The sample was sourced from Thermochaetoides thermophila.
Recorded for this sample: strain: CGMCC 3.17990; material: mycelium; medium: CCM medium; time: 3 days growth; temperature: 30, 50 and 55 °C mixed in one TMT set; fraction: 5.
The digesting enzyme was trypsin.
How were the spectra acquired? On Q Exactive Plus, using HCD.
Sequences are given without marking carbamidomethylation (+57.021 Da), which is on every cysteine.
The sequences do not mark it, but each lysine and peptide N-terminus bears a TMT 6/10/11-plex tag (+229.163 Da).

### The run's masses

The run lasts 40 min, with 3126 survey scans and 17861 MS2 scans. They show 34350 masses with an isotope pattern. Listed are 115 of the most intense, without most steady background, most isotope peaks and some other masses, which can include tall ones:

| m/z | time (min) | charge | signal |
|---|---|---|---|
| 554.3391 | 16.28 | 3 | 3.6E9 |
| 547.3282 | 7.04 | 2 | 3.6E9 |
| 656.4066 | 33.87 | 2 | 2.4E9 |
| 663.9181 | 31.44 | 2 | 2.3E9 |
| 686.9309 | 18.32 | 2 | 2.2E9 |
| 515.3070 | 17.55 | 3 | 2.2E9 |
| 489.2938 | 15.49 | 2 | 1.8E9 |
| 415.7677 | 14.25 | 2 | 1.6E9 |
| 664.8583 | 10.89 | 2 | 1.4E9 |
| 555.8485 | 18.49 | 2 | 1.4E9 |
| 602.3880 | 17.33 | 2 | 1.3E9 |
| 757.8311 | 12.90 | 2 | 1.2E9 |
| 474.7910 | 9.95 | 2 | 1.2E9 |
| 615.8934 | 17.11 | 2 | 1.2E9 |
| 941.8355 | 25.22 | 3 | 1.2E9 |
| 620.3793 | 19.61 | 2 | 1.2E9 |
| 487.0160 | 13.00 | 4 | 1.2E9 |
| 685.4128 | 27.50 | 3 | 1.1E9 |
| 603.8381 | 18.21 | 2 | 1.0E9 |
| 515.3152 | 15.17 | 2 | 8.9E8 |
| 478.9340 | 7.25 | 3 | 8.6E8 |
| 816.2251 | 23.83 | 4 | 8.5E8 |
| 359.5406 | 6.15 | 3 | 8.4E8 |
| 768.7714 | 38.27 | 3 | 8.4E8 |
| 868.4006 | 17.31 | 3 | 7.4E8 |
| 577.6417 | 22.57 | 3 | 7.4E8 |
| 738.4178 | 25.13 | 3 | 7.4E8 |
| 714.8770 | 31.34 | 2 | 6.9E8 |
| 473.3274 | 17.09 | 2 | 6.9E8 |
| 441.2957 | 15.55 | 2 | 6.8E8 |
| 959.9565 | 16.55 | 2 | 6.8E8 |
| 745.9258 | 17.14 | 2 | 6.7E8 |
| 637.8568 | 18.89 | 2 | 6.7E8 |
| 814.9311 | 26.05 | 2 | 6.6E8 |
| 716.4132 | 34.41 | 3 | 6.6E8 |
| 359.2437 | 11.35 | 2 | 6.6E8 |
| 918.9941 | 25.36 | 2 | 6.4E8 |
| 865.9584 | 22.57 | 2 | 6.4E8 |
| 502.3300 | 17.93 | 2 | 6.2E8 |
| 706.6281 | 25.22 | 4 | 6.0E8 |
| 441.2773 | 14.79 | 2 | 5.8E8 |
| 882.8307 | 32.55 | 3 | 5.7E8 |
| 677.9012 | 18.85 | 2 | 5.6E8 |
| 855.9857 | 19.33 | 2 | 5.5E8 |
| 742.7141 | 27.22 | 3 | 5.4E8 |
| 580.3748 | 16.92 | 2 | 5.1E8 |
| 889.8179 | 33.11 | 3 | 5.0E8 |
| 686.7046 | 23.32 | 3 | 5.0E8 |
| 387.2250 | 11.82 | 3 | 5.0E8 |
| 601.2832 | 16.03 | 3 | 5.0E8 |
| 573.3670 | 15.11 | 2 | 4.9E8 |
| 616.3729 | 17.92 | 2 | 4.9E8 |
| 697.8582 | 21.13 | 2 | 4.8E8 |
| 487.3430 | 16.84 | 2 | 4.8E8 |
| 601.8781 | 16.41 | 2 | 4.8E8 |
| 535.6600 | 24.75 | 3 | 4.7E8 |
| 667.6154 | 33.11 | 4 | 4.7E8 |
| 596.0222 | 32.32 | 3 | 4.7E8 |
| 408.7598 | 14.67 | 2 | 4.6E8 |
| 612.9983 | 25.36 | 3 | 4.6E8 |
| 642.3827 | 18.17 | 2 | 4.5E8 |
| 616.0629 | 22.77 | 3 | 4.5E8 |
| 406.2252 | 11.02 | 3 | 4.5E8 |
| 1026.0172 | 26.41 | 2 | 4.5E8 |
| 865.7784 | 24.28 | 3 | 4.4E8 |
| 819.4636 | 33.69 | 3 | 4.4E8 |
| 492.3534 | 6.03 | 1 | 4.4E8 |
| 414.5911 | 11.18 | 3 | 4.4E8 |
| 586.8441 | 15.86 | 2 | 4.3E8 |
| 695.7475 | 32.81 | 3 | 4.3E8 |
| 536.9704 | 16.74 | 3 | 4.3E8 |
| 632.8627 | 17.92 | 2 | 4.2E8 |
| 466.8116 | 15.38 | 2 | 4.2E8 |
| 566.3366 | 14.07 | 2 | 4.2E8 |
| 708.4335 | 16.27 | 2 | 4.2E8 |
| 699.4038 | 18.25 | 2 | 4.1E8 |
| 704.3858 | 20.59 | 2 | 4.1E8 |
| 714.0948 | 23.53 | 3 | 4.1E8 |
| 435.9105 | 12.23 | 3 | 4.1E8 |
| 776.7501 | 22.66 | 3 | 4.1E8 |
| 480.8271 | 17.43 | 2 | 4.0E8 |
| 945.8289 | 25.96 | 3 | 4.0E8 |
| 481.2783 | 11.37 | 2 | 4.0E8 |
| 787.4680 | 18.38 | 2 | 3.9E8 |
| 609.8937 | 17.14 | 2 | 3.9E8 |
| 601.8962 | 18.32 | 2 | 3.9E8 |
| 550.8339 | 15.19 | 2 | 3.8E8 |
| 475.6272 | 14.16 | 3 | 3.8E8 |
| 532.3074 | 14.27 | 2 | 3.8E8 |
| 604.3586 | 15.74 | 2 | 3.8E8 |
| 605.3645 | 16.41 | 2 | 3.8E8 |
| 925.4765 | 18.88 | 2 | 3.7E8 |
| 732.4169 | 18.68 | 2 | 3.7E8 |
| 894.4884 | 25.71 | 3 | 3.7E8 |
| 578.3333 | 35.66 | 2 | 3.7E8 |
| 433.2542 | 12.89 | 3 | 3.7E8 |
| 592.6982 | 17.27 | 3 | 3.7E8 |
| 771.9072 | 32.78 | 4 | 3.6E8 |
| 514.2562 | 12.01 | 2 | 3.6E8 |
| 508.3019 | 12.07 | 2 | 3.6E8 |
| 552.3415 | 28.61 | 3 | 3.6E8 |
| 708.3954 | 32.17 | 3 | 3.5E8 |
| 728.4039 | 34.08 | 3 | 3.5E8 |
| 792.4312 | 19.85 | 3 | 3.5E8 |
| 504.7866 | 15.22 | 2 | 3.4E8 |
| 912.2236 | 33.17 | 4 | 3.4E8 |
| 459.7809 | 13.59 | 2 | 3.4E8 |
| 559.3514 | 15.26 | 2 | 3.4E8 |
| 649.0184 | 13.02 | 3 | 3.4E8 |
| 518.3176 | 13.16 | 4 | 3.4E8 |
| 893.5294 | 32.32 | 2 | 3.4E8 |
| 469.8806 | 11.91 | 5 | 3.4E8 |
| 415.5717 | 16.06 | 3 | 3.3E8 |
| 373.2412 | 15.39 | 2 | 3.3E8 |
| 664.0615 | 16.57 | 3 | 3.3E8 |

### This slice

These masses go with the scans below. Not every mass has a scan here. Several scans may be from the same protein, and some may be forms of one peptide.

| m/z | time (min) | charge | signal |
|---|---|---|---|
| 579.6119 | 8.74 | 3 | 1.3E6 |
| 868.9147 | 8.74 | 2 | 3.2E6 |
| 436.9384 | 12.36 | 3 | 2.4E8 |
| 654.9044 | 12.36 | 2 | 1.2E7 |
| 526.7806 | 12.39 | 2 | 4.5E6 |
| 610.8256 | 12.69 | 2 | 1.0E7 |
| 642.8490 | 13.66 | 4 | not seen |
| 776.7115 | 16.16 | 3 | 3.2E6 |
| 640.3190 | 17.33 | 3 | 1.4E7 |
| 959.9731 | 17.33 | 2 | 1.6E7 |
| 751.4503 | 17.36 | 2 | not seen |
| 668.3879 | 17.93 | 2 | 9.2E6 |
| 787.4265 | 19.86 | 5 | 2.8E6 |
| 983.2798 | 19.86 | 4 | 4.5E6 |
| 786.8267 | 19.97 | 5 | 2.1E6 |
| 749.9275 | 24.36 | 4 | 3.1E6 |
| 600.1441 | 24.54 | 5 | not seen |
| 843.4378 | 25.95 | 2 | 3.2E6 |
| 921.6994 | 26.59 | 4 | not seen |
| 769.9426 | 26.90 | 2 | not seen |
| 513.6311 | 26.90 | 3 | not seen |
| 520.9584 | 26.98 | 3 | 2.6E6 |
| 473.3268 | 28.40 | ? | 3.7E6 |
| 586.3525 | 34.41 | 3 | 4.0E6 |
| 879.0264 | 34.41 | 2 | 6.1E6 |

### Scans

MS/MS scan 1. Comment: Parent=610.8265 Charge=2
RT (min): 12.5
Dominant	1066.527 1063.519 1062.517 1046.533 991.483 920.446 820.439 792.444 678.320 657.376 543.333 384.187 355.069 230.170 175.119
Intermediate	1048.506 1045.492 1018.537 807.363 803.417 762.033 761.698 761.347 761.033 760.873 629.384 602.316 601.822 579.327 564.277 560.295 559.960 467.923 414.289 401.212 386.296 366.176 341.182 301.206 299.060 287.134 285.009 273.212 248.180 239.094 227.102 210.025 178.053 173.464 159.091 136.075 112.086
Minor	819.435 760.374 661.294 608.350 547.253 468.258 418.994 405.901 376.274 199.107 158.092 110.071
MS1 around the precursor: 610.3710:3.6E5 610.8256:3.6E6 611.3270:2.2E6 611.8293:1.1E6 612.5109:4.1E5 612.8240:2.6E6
Ion assignments: y1 +R 175.119, y3 +PE 401.212, y4 +Y 564.277, y5 +N 678.320, y6 +E 807.363, y7 +I 920.446, b1 +A 301.206, b2 +I 414.289, b3 +E 543.333, b4 +N 657.376, b5 +Y 820.439, b7 +PE 1046.533, y1-NH3 158.092, y2-NH3 287.134, y3-NH3 384.187, y4-NH3 547.253, y5-NH3 661.294, b5-NH3 803.417, a1 273.212, a2 386.296, a4 629.384, a5 792.444, a7 1018.537, p-H2O^2+ 601.822, p-NH3^2+ 602.316, int(PE-CO) 199.107, int(PE) 227.102, immonium R-NH3 112.086, immonium Y 136.075, whole tag 230.170
ID: AIENYPER
Probability: 99%

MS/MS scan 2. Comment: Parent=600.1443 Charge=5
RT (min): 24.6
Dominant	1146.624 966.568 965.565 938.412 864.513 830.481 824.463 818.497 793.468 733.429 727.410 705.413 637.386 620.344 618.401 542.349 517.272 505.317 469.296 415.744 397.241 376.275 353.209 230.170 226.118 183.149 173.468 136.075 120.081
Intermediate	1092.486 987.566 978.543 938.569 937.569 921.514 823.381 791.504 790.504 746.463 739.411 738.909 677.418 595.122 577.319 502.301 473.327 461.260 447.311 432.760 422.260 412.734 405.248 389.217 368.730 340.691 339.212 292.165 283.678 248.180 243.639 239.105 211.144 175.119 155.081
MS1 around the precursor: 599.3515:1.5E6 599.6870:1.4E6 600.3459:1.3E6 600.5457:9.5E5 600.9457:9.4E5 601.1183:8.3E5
Ion assignments: y1 +R 175.119, y5 517.272, y7 +PI 727.410, y8 +P 824.463, y8^2+ 412.734, y9 +P 921.514, y9^2+ 461.260, y10 +G 978.543, y12 +PA 1146.624, b3 +APA 469.296, b5 +PA 637.386, b8 +VGA 864.513, int(GAP) 226.118, int(PPP) 292.165, int(PPPP) 389.217, int(PPPI) 405.248, int(PPPPI) 502.301, whole tag 230.170
ID: APAPAVGAPPPPPPPPPIPAGPPPIPSSAR
Probability: 90%

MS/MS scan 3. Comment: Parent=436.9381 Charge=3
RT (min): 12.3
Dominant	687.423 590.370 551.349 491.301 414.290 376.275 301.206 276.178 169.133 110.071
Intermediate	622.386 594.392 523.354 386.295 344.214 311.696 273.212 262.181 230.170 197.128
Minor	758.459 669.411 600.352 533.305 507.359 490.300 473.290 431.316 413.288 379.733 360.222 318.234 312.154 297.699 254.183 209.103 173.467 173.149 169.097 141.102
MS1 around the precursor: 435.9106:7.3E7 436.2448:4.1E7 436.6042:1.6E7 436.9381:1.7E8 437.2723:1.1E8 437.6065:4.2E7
Ion assignments: y1 +K 376.275, y2 +D 491.301, y3 +V 590.370, y4 +P 687.423, y4^2+ 344.214, y5 +A 758.459, y5^2+ 379.733, b1 +A 301.206, b2 +I 414.290, b3 +H 551.349, b3^2+ 276.178, b4 +A 622.386, b4^2+ 311.696, b5^2+ +P 360.222, y2-H2O 473.290, y4-H2O 669.411, a1 273.212, a2 386.295, a3 523.354, a4 594.392, int(AP-CO) 141.102, int(AP) 169.097, int(PV-CO) 169.133, int(PV) 197.128, int(HA) 209.103, int(PVD) 312.154, immonium H 110.071, whole tag 230.170
ID: AIHAPVDK
Probability: 99%

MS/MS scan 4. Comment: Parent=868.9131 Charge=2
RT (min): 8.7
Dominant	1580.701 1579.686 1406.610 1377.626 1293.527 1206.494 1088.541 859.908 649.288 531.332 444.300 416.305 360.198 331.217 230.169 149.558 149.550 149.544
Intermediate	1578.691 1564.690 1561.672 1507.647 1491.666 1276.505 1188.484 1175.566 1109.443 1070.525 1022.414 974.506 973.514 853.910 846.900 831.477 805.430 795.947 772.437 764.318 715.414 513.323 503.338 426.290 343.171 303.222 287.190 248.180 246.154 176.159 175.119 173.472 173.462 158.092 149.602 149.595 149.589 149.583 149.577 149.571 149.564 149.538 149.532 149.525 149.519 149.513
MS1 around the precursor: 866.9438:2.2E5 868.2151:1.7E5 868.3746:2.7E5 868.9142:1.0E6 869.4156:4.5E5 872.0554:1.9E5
Ion assignments: y1 +R 175.119, y2 +A 246.154, y3 +N 360.198, y6 +SSD 649.288, y7 +D 764.318, y10 +GSN 1022.414, y11 +S 1109.443, y12 +P 1206.494, y13 +S 1293.527, y14 +I 1406.610, b1 +T 331.217, b2 +I 444.300, b3 +S 531.332, b5 +PS 715.414, b6 +G 772.437, b8 +SN 973.514, b9 +D 1088.541, b10 +S 1175.566, b12 +SD 1377.626, b13 +N 1491.666, y1-NH3 158.092, y3-NH3 343.171, y12-H2O 1188.484, y13-NH3 1276.505, b2-H2O 426.290, b3-H2O 513.323, b9-H2O 1070.525, a1 303.222, a2 416.305, a3 503.338, p-H2O^2+ 859.908, whole tag 230.169
ID: TISPSGSNDSSDNAR
Probability: 99%

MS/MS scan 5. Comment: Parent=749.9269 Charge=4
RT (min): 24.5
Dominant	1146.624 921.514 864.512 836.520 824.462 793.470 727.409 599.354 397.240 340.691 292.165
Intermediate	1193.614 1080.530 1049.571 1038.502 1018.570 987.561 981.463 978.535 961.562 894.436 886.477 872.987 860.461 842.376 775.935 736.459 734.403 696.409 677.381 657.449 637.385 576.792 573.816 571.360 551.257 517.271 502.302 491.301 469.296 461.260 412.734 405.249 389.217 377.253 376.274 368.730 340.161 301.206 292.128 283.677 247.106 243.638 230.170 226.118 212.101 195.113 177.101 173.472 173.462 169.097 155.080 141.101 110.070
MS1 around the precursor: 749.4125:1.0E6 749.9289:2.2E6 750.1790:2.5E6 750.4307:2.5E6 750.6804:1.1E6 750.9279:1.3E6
Same neutral mass as scan 2, in a different charge state and at about the same time. Recurring here: scan 2's y5, y7, y8, y8^2+, y9, y9^2+, y10 and y12.
Ion assignments: y5 517.271, y7 +PI 727.409, y8 +P 824.462, y8^2+ 412.734, y9 +P 921.514, y9^2+ 461.260, y10 +G 978.535, y11 +A 1049.571, y12 +P 1146.624, y12^2+ 573.816, y16^2+ 775.935, y18^2+ +PP 872.987, y21^2+ +PPP 1018.570, b1 +A 301.206, b3 +PA 469.296, b5 +PA 637.385, b6 +V 736.459, b7 +G 793.470, b8 +A 864.512, b9 +P 961.562, a8 836.520, int(PA-CO) 141.101, int(GP) 155.080, int(PA) 169.097, int(PP) 195.113, int(GAP) 226.118, int(PPP) 292.165, int(PPPP) 389.217, int(PPPI) 405.249, int(PPPPI) 502.302, int(PPPPPI) 599.354, whole tag 230.170
ID: APAPAVGAPPPPPPPPPIPAGPPPIPSSAR
Probability: 99%

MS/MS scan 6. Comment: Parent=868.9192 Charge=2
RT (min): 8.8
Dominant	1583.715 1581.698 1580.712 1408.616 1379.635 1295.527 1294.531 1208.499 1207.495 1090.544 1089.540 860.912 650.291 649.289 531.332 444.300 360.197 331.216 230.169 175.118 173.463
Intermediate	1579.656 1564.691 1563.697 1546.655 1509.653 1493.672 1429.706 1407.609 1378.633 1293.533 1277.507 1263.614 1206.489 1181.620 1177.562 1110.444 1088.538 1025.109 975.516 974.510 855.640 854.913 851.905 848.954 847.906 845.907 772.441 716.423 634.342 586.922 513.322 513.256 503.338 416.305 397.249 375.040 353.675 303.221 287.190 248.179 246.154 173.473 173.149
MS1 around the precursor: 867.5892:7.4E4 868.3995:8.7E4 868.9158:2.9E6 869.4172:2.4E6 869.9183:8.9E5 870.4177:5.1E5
The same precursor as scan 4 and at about the same time. Recurring here: scan 4's b6, b9, y1, y2, y3, y6, y12 and y13.
Ion assignments: y1 +R 175.118, y2 +A 246.154, y3 +N 360.197, y6 +SSD 649.289, y12 1206.489, y13 +S 1293.533, b1 +T 331.216, b2 +I 444.300, b3 +S 531.332, b6 +PSG 772.441, b9 +SND 1088.538, b3-H2O 513.322, a1 303.221, a2 416.305, a3 503.338, whole tag 230.169
ID: TISPSGSNDSSDNAR
Probability: 90%

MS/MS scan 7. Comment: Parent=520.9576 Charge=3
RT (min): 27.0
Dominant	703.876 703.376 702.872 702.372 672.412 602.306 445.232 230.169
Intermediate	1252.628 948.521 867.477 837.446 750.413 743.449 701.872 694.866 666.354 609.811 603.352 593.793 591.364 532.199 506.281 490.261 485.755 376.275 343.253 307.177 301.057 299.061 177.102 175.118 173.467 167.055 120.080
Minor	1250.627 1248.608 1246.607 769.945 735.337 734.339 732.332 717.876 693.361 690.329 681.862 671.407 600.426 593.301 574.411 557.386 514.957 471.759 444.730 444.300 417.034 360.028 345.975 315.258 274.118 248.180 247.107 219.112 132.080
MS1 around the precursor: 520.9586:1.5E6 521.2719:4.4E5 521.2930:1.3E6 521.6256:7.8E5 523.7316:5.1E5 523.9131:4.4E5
Ion assignments: y1 +K 376.275, y3 +TN 591.364, y5^2+ +FE[+21.9819] 445.232, y8^2+ +TLD 609.811, b1 +L 343.253, b2 +T 444.300, b3 +L 557.386, b4 +D 672.412, a1 315.258, p-H2O^3+ 514.957, immonium F 120.080, whole tag 230.169
ID: LTLDFETNK, carrying a sodium ion in place of a proton (+21.982 Da) at an undetermined site
Probability: 90%

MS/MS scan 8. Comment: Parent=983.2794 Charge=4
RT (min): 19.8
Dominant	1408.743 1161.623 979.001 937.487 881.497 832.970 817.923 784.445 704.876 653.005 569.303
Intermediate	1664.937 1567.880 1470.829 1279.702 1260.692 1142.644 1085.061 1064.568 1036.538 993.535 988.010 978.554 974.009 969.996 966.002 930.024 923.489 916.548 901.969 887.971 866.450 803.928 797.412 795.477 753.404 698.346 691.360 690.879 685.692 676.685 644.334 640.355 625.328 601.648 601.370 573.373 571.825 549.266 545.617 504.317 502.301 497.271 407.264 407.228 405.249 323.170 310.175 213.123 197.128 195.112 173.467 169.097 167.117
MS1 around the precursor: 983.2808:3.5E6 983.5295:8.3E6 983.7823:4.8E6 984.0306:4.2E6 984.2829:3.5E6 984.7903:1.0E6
Ion assignments: y5 569.303, y6 +E 698.346, y7 +V 797.412, y9 +PV 993.535, y9^2+ 497.271, y10 +A 1064.568, y11 +P 1161.623, y12 +V 1260.692, y14 +PL 1470.829, y15 +P 1567.880, y15^2+ 784.445, y16 +P 1664.937, y16^2+ 832.970, y17^2+ +P 881.497, y18^2+ +P 930.024, y19^2+ +P 978.554, b4 916.548, b6 +PE 1142.644, b6^2+ 571.825, b7 +H 1279.702, b7^2+ 640.355, b8 +E 1408.743, b8^2+ 704.876, b9^2+ +P 753.404, b10^2+ +E 817.923, b10^3+ 545.617, b11^2+ +P 866.450, b12^2+ +A 901.969, b12^3+ 601.648, b13^2+ +A 937.487, b13^3+ 625.328, b14^2+ +T 988.010, b15^2+ +P 1036.538, b15^3+ 691.360, b16^2+ +P 1085.061, b14-H2O^2+ 979.001, int(PP-CO) 167.117, int(PA) 169.097, int(PP) 195.112, int(VP) 197.128, int(PPPL) 405.249, int(PPLV) 407.264, int(PPPPL) 502.301, int(PPPLV) 504.317, int(PPPPLV) 601.370
ID: KEAEPEHEPEPAATPPPPPPLVPAPVVEPAPER
Probability: 99%

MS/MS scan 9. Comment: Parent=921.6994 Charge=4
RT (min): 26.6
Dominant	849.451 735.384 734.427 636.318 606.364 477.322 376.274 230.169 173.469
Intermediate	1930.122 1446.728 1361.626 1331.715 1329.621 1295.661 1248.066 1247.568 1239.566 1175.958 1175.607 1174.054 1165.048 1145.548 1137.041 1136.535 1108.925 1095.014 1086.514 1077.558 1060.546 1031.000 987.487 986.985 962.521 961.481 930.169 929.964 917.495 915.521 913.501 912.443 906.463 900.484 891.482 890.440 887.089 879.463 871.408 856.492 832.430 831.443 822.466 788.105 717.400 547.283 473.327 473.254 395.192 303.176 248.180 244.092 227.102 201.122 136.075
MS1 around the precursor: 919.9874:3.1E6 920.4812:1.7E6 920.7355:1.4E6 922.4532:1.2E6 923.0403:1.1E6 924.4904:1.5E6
Ion assignments: y1 +K 376.274, y2 +T 477.322, y3 +E 606.364, y4 +Q 734.427, y5 +D 849.451, y7 +DI 1077.558, b2 +DQ 473.254, b3 +Y 636.318, b4 +V 735.384, b5 +P 832.430, b6 +E 961.481, b7 +V 1060.546, b10 +SAL 1331.715, b11 +D 1446.728, b14^2+ +FHQ 929.964, b15^2+ +N 986.985, b17^2+ +SE 1095.014, b18^2+ +T 1145.548, b19^2+ +G 1174.054, b20^2+ +M[+15.9949] 1247.568, b22^2+ +LD 1361.626, y4-NH3 717.400, y5-H2O 831.443, b17-NH3^2+ 1086.514, b18-H2O^2+ 1136.535, b18-NH3^2+ 1137.041, b19-H2O^2+ 1165.048, int(PE) 227.102, int(DQ) 244.092, immonium Y 136.075, whole tag 230.169, b15^2+ isotope 987.487, b20^2+ isotope 1248.066
ID: DQYVPEVSALDFHQNSETGM[+15.9949]LDIDQETK
Probability: 99%

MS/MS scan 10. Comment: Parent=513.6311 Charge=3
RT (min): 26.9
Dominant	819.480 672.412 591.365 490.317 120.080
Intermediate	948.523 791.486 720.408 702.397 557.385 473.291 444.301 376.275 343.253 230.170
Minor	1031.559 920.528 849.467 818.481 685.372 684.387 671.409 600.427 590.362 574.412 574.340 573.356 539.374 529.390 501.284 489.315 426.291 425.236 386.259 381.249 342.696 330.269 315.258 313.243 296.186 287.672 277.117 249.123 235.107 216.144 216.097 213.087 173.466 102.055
Relative to scan 7, this peptide measures about 21.98 Da lighter. Recurring here: scan 7's b1, b2, b3, b4, y1 and y3.
Ion assignments: y1 +K 376.275, y2 +N 490.317, y3 +T 591.365, y3^2+ 296.186, y4 +E 720.408, b1 +L 343.253, b2 +T 444.301, b3 +L 557.385, b4 +D 672.412, b5 +F 819.480, b6 +E 948.523, y2-NH3 473.291, y3-H2O 573.356, y3-NH3 574.340, y3-NH3^2+ 287.672, y4-H2O 702.397, y5-H2O 849.467, y5-H2O^2+ 425.236, b2-H2O 426.291, b3-H2O 539.374, b7-H2O 1031.559, a1 315.258, a3 529.390, a5 791.486, a6 920.528, int(TN) 216.097, int(FE-CO) 249.123, int(FE) 277.117, immonium E 102.055, immonium F 120.080, whole tag 230.170
ID: LTLDFETNK
Probability: 99%

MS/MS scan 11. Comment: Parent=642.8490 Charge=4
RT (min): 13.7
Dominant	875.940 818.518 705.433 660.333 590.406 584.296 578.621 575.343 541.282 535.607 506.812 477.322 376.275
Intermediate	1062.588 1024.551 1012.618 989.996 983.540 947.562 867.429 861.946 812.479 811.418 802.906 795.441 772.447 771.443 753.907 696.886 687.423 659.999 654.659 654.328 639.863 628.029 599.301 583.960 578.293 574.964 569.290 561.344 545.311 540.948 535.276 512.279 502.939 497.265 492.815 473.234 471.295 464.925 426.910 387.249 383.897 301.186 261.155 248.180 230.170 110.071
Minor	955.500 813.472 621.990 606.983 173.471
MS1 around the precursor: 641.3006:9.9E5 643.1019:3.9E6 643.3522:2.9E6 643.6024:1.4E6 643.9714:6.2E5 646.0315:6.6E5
Ion assignments: y1 +K 376.275, y2 +T 477.322, y3 +L 590.406, y4 +D 705.433, y5 +I 818.518, y6 +E 947.562, y7 +D 1062.588, y14^3+ 599.301, b3^2+ +GKE 387.249, b5^2+ +PA 471.295, b6 +A 1012.618, b6^2+ 506.812, b7^2+ +H 575.343, b7^3+ 383.897, b8^2+ +E 639.863, b8^3+ 426.910, b9^2+ +N 696.886, b9^3+ 464.925, b10^2+ +N 753.907, b10^3+ 502.939, b11^2+ +D 811.418, b11^3+ 541.282, b12^2+ +E 875.940, b12^3+ 584.296, b13^3+ +I 621.990, b14^2+ +D 989.996, b14^3+ 660.333, y4-H2O 687.423, b11-NH3^2+ 802.906, b12-NH3^2+ 867.429, immonium H 110.071, whole tag 230.170
ID: GKEPAAHENNDEIDLTK
Probability: 99%

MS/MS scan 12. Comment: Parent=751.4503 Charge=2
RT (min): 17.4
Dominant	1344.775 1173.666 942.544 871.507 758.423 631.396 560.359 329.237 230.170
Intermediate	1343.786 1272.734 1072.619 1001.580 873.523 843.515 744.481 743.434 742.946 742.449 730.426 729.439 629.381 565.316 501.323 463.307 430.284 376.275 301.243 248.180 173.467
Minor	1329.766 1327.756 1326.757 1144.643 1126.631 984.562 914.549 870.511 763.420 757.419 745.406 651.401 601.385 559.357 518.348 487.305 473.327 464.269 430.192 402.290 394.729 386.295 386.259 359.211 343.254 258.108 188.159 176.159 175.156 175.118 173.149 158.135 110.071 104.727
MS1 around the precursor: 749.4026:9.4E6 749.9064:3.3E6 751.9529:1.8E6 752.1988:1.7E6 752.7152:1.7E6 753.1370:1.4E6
Ion assignments: y1 +K 376.275, y2 +S 463.307, y3 +P 560.359, y4 +A 631.396, y5 +L 744.481, y6 +E 873.523, y7 +Q 1001.580, y8 +A 1072.619, y9 +T 1173.666, b1 +V 329.237, b2 +T 430.284, b3 +A 501.323, b4 +Q 629.381, b5 +E 758.423, b6 +L 871.507, b7 +A 942.544, b9 +PS 1126.631, y7-NH3 984.562, a1 301.243, a2 402.290, a3 473.327, a4 601.385, a5 730.426, a6 843.515, a7 914.549, p-H2O^2+ 742.449, int(QE) 258.108, int(TAQE) 430.192, whole tag 230.170, p-H2O^2+ isotope 742.946
ID: VTAQELAPSK
Probability: 99%

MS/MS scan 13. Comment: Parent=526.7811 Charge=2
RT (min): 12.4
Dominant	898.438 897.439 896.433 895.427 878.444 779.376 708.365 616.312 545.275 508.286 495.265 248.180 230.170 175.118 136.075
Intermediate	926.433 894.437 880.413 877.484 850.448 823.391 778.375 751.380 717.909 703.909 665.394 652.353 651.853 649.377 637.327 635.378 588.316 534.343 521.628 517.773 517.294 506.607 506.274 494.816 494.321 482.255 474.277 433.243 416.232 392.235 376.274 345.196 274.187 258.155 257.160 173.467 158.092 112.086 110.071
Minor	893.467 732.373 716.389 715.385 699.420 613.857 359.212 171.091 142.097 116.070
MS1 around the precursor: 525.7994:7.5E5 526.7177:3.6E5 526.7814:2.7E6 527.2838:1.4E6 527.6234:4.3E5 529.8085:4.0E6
Ion assignments: y1 +R 175.118, y4 +AVY 508.286, y5 +E 637.327, b1 +Q[+0.9840] 359.212, b2 +G 416.232, b3 +E 545.275, b4 +A 616.312, b5 +V 715.385, b6 +Y 878.444, y1-NH3 158.092, a4 588.316, a6 850.448, p-H2O^2+ 517.773, immonium R-NH3 112.086, immonium Y 136.075, whole tag 230.170
ID: Q[+0.9840]GEAVYR
Probability: 85%

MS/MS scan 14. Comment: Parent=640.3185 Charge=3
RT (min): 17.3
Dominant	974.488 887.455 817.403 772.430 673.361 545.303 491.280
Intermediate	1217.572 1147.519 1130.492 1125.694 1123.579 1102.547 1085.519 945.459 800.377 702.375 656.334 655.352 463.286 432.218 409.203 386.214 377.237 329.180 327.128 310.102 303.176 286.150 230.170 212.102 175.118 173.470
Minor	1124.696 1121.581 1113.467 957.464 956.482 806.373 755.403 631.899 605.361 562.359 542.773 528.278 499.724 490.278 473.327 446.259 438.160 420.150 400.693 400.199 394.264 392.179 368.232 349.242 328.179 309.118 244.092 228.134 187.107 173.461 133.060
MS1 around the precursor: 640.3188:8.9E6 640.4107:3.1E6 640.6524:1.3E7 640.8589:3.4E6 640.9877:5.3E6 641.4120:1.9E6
Ion assignments: y1 +R 175.118, y2 +Q 303.176, y3 +E 432.218, y4 +L 545.303, y5 +Q 673.361, y6 +V 772.430, y7 +D 887.455, y8 +S 974.488, y9 +Q 1102.547, y10 +D 1217.572, b1 +F 377.237, b2 +N 491.280, b4 +PN 702.375, b5 +D 817.403, b6 +Q 945.459, b8 +SD 1147.519, y2-NH3 286.150, y4-NH3 528.278, y5-H2O 655.352, y5-NH3 656.334, y5-H2O^2+ 328.179, y6-NH3 755.403, y8-H2O 956.482, y8-NH3 957.464, y9-NH3 1085.519, y9-H2O^2+ 542.773, b5-NH3 800.377, b8-NH3 1130.492, a1 349.242, a2 463.286, int(NP) 212.102, int(VQ) 228.134, int(DQ) 244.092, int(PND) 327.128, whole tag 230.170
ID: FNPNDQSDVQLEQR
Probability: 99%

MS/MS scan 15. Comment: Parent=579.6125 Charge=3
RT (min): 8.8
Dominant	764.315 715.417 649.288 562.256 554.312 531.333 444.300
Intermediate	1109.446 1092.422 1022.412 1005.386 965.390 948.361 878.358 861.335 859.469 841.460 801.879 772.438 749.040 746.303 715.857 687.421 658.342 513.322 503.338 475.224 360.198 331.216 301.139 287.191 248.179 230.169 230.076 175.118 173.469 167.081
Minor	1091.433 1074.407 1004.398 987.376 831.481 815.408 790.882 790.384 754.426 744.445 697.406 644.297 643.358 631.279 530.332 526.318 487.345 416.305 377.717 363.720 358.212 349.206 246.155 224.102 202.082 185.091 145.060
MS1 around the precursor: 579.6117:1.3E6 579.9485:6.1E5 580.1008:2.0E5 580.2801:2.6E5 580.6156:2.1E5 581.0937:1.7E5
Same neutral mass as scan 4, at another charge and at about the same time. Recurring here: that scan's b6, y1, y2, y3, y6, y7, y10 and y11.
Ion assignments: y1 +R 175.118, y2 +A 246.155, y3 +N 360.198, y4 +D 475.224, y5 +S 562.256, y6 +S 649.288, y7 +D 764.315, y8 +N 878.358, y9 +S 965.390, y10 +G 1022.412, y11 +S 1109.446, b1 +T 331.216, b2 +I 444.300, b3 +S 531.333, b5 +PS 715.417, b6 +G 772.438, b7 +S 859.469, y6-H2O 631.279, y7-H2O 746.303, y8-NH3 861.335, y9-NH3 948.361, y10-H2O 1004.398, y10-NH3 1005.386, y11-H2O 1091.433, y11-NH3 1092.422, b3-H2O 513.322, b5-H2O 697.406, b6-H2O 754.426, b7-H2O 841.460, a2 416.305, a3 503.338, a5 687.421, a6 744.445, a7 831.481, int(SG) 145.060, int(SP-H2O) 167.081, int(SP) 185.091, int(SN) 202.082, int(ND) 230.076, whole tag 230.169
ID: TISPSGSNDSSDNAR
Probability: 99%

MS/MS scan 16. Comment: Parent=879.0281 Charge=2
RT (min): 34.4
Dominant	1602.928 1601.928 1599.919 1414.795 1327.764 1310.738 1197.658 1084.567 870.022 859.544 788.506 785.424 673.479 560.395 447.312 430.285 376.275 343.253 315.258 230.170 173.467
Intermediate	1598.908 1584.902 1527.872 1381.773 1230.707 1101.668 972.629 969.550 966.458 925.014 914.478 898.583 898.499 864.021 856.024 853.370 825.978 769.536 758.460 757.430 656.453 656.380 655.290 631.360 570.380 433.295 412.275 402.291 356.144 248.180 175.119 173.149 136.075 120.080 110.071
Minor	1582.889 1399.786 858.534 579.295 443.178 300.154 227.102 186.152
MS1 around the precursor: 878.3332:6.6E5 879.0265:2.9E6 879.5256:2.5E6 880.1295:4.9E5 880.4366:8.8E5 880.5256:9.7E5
Ion assignments: y1 +K 376.275, y2 +A 447.312, y3 +L 560.395, y4 +L 673.479, y5 +D 788.506, y6 +A 859.544, y7 +I 972.629, y8 +E 1101.668, y9 +E 1230.707, y10 +P 1327.764, y11 +S 1414.795, b1 +L 343.253, b2 +S 430.285, b4 +PE 656.380, b5 +E 785.424, b6 +I 898.499, b7 +A 969.550, b8 +D 1084.567, b9 +L 1197.658, b10 +L 1310.738, b11 +A 1381.773, y4-NH3 656.453, b2-H2O 412.275, a1 315.258, a2 402.291, a5 757.430, p-H2O^2+ 870.022, int(PE) 227.102, int(IAD) 300.154, int(PEE) 356.144, int(SPEE) 443.178, int(PEEIAD) 655.290, whole tag 230.170
ID: LSPEEIADLLAK
Probability: 99%

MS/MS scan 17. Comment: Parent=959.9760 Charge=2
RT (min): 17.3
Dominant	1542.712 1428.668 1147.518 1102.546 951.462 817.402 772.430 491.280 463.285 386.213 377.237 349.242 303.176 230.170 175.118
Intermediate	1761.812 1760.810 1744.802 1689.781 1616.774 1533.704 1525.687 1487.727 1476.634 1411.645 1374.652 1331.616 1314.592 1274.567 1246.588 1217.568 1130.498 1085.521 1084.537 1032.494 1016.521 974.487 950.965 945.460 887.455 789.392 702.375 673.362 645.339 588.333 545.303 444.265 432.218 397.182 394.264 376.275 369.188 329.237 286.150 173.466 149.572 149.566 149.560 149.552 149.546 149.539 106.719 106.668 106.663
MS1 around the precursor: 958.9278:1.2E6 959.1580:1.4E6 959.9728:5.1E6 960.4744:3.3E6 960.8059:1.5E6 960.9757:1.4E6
Same neutral mass as scan 14, in a different charge state and at about the same time. Recurring here: scan 14's y3, y4, y5, y6, y7, y8, y9 and y10.
Ion assignments: y1 +R 175.118, y2 +Q 303.176, y3 +E 432.218, y4 +L 545.303, y5 +Q 673.362, y6 +V 772.430, y7 +D 887.455, y8 +S 974.487, y9 +Q 1102.546, y10 +D 1217.568, y11 +N 1331.616, y12 +P 1428.668, y13 +N 1542.712, b1 +F 377.237, b2 +N 491.280, b3 +P 588.333, b4 +N 702.375, b5 +D 817.402, b6 +Q 945.460, b7 +S 1032.494, b8 +D 1147.518, b9 +V 1246.588, b10 +Q 1374.652, b11 +L 1487.727, b12 +E 1616.774, y2-NH3 286.150, y9-H2O 1084.537, y9-NH3 1085.521, y11-NH3 1314.592, y12-NH3 1411.645, y13-NH3 1525.687, b8-NH3 1130.498, a1 349.242, a2 463.285, p-H2O^2+ 950.965, p-NH3^2+ 951.462, whole tag 230.170
ID: FNPNDQSDVQLEQR
Probability: 99%

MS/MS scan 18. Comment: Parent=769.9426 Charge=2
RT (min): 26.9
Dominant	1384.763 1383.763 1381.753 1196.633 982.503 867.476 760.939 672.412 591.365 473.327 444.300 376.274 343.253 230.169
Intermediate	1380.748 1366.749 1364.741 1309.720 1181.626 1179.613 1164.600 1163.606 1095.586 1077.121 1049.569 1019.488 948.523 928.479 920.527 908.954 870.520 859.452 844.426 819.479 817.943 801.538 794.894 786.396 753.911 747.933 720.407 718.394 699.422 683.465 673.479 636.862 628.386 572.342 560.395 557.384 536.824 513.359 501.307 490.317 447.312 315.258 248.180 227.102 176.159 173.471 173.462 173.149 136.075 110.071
The same neutral mass as scan 10, in a different charge state and at about the same time. The peaks in common include scan 10's b3, b4, b5, b6, y1, y2, y3 and y4.
Ion assignments: y1 +K 376.274, y2 +N 490.317, y3 +T 591.365, y4 +E 720.407, y5 +F 867.476, y6 +D 982.503, y7 +L 1095.586, y8 +T 1196.633, b1 +L 343.253, b2 +T 444.300, b3 +L 557.384, b4 +D 672.412, b5 +F 819.479, b6 +E 948.523, b7 +T 1049.569, b8 +N 1163.606, y8-NH3 1179.613, a1 315.258, a6 920.527, p-H2O^2+ 760.939, whole tag 230.169, b8 isotope 1164.600
ID: LTLDFETNK
Probability: 99%

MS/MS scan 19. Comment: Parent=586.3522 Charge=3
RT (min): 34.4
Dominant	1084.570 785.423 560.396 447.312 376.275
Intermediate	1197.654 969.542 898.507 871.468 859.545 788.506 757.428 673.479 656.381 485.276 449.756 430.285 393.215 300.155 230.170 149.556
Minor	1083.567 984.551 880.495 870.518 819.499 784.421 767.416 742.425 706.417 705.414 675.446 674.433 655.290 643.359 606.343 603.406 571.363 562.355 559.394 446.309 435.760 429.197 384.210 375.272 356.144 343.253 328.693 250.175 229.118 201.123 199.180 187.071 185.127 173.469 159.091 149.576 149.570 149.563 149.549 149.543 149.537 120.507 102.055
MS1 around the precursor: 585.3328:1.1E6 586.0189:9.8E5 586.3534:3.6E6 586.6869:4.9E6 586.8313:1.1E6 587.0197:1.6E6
The same neutral mass as scan 16, at another charge and at about the same time. The peaks in common include scan 16's b8, b9, y1, y2, y3, y4, y5 and y6.
Ion assignments: y1 +K 376.275, y2 +A 447.312, y3 +L 560.396, y4 +L 673.479, y5 +D 788.506, y6 +A 859.545, b1 +L 343.253, b2 +S 430.285, b4 +PE 656.381, b5 +E 785.423, b6 +I 898.507, b7 +A 969.542, b8 +D 1084.570, b9 +L 1197.654, b5-H2O 767.416, b6-H2O 880.495, a5 757.428, int(IA) 185.127, int(AD) 187.071, int(DL-CO) 201.123, int(DL) 229.118, int(IAD) 300.155, int(PEE) 356.144, int(EIAD) 429.197, int(PEEIAD) 655.290, immonium E 102.055, whole tag 230.170
ID: LSPEEIADLLAK
Probability: 99%

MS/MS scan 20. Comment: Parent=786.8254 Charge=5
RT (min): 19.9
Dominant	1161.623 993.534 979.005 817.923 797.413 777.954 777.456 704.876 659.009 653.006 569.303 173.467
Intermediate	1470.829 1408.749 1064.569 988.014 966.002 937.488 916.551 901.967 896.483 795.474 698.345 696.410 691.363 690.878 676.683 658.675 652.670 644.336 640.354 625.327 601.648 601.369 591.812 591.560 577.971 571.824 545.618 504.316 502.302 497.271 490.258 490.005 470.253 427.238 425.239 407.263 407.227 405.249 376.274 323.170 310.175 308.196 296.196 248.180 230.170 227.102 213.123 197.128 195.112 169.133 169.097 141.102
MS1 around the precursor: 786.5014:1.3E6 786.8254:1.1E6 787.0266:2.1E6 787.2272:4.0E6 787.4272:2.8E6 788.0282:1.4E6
Same neutral mass as scan 8, at another charge and at about the same time. Shared peaks include scan 8's y5, y6, y7, y9, y9^2+, y10, y11 and y14.
Ion assignments: y5 569.303, y6 +E 698.345, y7 +V 797.413, y8 +V 896.483, y9 +P 993.534, y9^2+ 497.271, y10 +A 1064.569, y11 +P 1161.623, y14 +PLV 1470.829, b4 916.551, b6^2+ +PE 571.824, b7^2+ +H 640.354, b7^3+ 427.238, b8 +E 1408.749, b8^2+ 704.876, b8^3+ 470.253, b10^2+ +PE 817.923, b10^3+ 545.618, b11^3+ +P 577.971, b12^2+ +A 901.967, b12^3+ 601.648, b13^2+ +A 937.488, b13^3+ 625.327, b14^2+ +T 988.014, b14^3+ 659.009, b15^3+ +P 691.363, b14-H2O^2+ 979.005, int(PA-CO) 141.102, int(PA) 169.097, int(VP-CO) 169.133, int(PP) 195.112, int(VP) 197.128, int(EP) 227.102, int(PVV) 296.196, int(PPL) 308.196, int(PPPL) 405.249, int(PPLV) 407.263, int(PVVE) 425.239, int(PPPPL) 502.302, int(PPPLV) 504.316, int(PPPPLV) 601.369, whole tag 230.170
ID: KEAEPEHEPEPAATPPPPPPLVPAPVVEPAPER
Probability: 99%

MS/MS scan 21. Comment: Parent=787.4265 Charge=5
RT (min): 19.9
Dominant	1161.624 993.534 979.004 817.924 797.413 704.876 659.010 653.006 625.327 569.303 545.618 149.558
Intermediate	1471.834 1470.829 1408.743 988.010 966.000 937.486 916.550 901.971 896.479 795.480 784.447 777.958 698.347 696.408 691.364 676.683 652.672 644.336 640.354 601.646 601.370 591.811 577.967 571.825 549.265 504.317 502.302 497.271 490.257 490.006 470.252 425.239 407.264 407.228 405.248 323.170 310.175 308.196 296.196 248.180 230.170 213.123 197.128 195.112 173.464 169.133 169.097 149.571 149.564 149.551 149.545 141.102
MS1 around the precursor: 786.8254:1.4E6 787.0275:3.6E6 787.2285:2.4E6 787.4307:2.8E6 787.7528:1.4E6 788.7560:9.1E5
Ion assignments: y5 569.303, y6 +E 698.347, y7 +V 797.413, y8 +V 896.479, y9 +P 993.534, y9^2+ 497.271, y11 +PA 1161.624, y14 +PLV 1470.829, y15^2+ +P 784.447, b4 916.550, b6^2+ +PE 571.825, b7^2+ +H 640.354, b8 +E 1408.743, b8^2+ 704.876, b8^3+ 470.252, b10^2+ +PE 817.924, b10^3+ 545.618, b11^3+ +P 577.967, b12^2+ +A 901.971, b12^3+ 601.646, b13^2+ +A 937.486, b13^3+ 625.327, b14^2+ +T 988.010, b14^3+ 659.010, b15^3+ +P 691.364, b14-H2O^2+ 979.004, int(PA-CO) 141.102, int(PA) 169.097, int(VP-CO) 169.133, int(PP) 195.112, int(VP) 197.128, int(PVV) 296.196, int(PPL) 308.196, int(PPPL) 405.248, int(PPLV) 407.264, int(PVVE) 425.239, int(PPPPL) 502.302, int(PPPLV) 504.317, int(PPPPLV) 601.370, whole tag 230.170, y14 isotope 1471.834
ID: KEAEPEHEPEPAATPPPPPPLVPAPVVEPAPER selected as M+3
Probability: 99%

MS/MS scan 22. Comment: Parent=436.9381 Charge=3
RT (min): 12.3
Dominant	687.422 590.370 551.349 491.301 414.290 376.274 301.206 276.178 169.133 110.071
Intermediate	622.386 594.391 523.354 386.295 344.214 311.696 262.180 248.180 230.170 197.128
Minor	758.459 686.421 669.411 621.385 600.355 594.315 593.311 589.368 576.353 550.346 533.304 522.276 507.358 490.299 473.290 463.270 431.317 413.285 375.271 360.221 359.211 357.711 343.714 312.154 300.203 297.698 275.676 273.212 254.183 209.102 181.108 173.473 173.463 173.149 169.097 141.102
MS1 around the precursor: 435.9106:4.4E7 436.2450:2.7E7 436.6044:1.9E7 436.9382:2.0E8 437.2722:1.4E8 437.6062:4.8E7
The same precursor as scan 3 and at about the same time. The peaks in common include that scan's b4^2+, b5^2+, y1, y2, y3, y4, y4^2+ and y5.
Ion assignments: y1 +K 376.274, y2 +D 491.301, y3 +V 590.370, y4 +P 687.422, y4^2+ 344.214, y5 +A 758.459, b1 +A 301.206, b2 +I 414.290, b3 +H 551.349, b3^2+ 276.178, b4 +A 622.386, b4^2+ 311.696, b5^2+ +P 360.221, y2-H2O 473.290, y4-H2O 669.411, a1 273.212, a2 386.295, a3 523.354, a4 594.391, int(AP-CO) 141.102, int(AP) 169.097, int(PV-CO) 169.133, int(HA-CO) 181.108, int(PV) 197.128, int(HA) 209.102, int(PVD) 312.154, immonium H 110.071, whole tag 230.170
ID: AIHAPVDK
Probability: 99%

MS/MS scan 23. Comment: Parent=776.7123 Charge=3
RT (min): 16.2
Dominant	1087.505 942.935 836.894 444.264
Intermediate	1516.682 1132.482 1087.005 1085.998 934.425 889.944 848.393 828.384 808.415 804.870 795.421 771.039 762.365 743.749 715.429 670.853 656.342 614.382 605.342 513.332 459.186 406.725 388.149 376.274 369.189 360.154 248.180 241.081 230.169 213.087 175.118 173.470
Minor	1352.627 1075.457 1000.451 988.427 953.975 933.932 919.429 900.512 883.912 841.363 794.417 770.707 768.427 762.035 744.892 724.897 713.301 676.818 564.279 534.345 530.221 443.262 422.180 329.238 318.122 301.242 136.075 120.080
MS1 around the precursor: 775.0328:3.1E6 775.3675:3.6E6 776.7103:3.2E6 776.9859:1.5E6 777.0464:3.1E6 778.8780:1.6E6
Ion assignments: y1 +R 175.118, y3 +SC 422.180, y5 +YQ 713.301, y6 +Q 841.363, y7 +F 988.427, y8 +S 1075.457, y9 +G 1132.482, y13 1516.682, y14^2+ +R 836.894, y16^2+ +PD 942.935, y17^2+ +D 1000.451, b1 +V 329.238, b2 +D 444.264, b4 +PD 656.342, b5^2+ +R 406.725, b11^2+ 670.853, b13^2+ +FQ 808.415, b14^2+ +Y 889.944, b15^2+ +Q 953.975, y2-NH3 318.122, y14-NH3^2+ 828.384, y16-H2O^2+ 933.932, y16-NH3^2+ 934.425, b5-NH3 795.421, a1 301.242, p-H2O^3+ 770.707, p-NH3^3+ 771.039, int(DP) 213.087, int(PDR) 369.189, immonium F 120.080, immonium Y 136.075, whole tag 230.169
ID: VDPDRPTSVGSFQYQSCR
Probability: 99%

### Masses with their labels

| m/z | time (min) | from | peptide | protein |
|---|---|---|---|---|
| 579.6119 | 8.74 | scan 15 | TISPSGSNDSSDNAR | BSD domain-containing protein (G0SA84) |
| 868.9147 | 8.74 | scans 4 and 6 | TISPSGSNDSSDNAR | BSD domain-containing protein (G0SA84) |
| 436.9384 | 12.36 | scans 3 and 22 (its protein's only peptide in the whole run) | AIHAPVDK | Carboxypeptidase (G0SFE3) (rests on one peptide) |
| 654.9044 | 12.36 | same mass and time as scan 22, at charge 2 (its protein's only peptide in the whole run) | AIHAPVDK | Carboxypeptidase (G0SFE3) (rests on one peptide) |
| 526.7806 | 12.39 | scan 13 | Q[+0.9840]GEAVYR | BSD domain-containing protein (G0SA84) |
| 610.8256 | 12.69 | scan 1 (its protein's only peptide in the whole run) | AIENYPER | Phosducin-like protein (G0S1S3) (rests on one peptide) |
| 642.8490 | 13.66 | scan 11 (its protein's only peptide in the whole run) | GKEPAAHENNDEIDLTK | Pseudouridine synthase-like protein (G0SFG3) (rests on one peptide) |
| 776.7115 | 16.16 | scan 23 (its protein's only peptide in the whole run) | VDPDRPTSVGSFQYQSCR | WSC domain-containing protein (G0S074) (rests on one peptide) |
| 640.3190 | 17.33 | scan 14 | FNPNDQSDVQLEQR | Putative myosin I binding protein (G0S869) |
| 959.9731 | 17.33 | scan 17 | FNPNDQSDVQLEQR | Putative myosin I binding protein (G0S869) |
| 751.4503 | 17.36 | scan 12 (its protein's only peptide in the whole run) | VTAQELAPSK | JmjC domain-containing protein (G0SGD7) (rests on one peptide) |
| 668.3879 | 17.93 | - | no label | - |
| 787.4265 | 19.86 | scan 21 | KEAEPEHEPEPAATPPPPPPLVPAPVVEPAPER selected as M+3 | Putative myosin I binding protein (G0S869) |
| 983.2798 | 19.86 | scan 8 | KEAEPEHEPEPAATPPPPPPLVPAPVVEPAPER | Putative myosin I binding protein (G0S869) |
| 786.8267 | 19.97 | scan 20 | KEAEPEHEPEPAATPPPPPPLVPAPVVEPAPER | Putative myosin I binding protein (G0S869) |
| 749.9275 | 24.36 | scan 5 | APAPAVGAPPPPPPPPPIPAGPPPIPSSAR | Putative myosin I binding protein (G0S869) |
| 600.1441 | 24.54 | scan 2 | APAPAVGAPPPPPPPPPIPAGPPPIPSSAR | Putative myosin I binding protein (G0S869) |
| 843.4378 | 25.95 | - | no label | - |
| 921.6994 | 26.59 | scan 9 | DQYVPEVSALDFHQNSETGM[+15.9949]LDIDQETK | 40S ribosomal protein S17-like protein (G0S871) |
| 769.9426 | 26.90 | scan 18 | LTLDFETNK | 40S ribosomal protein S17-like protein (G0S871) |
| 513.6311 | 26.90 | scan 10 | LTLDFETNK | 40S ribosomal protein S17-like protein (G0S871) |
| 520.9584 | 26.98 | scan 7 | LTLDFETNK, carrying a sodium ion in place of a proton (+21.982 Da) at an undetermined site | 40S ribosomal protein S17-like protein (G0S871) |
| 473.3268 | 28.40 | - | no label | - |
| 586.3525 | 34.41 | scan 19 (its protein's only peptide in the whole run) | LSPEEIADLLAK | Uncharacterized protein (G0SDY8) (rests on one peptide) |
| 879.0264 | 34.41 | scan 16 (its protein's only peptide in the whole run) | LSPEEIADLLAK | Uncharacterized protein (G0SDY8) (rests on one peptide) |

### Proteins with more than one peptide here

- Scans 2, 5, 8, 14, 17, 20 and 21: 3 peptides of Putative myosin I binding protein (CTHT_0037770, G0S869, Chaetomium thermophilum). These scans cover residues 77-109, 653-682 and 1020-1033 of its 1215 residues.
- Scans 4, 6, 13 and 15: 2 peptides of BSD domain-containing protein (CTHT_0041350, G0SA84, Chaetomium thermophilum). These scans cover residues 22-36 and 75-81 of its 462 residues.
- Scans 7, 9, 10 and 18: 2 peptides of 40S ribosomal protein S17-like protein (CTHT_0037790, G0S871, Chaetomium thermophilum). These scans cover residues 24-32 and 82-109 of its 143 residues.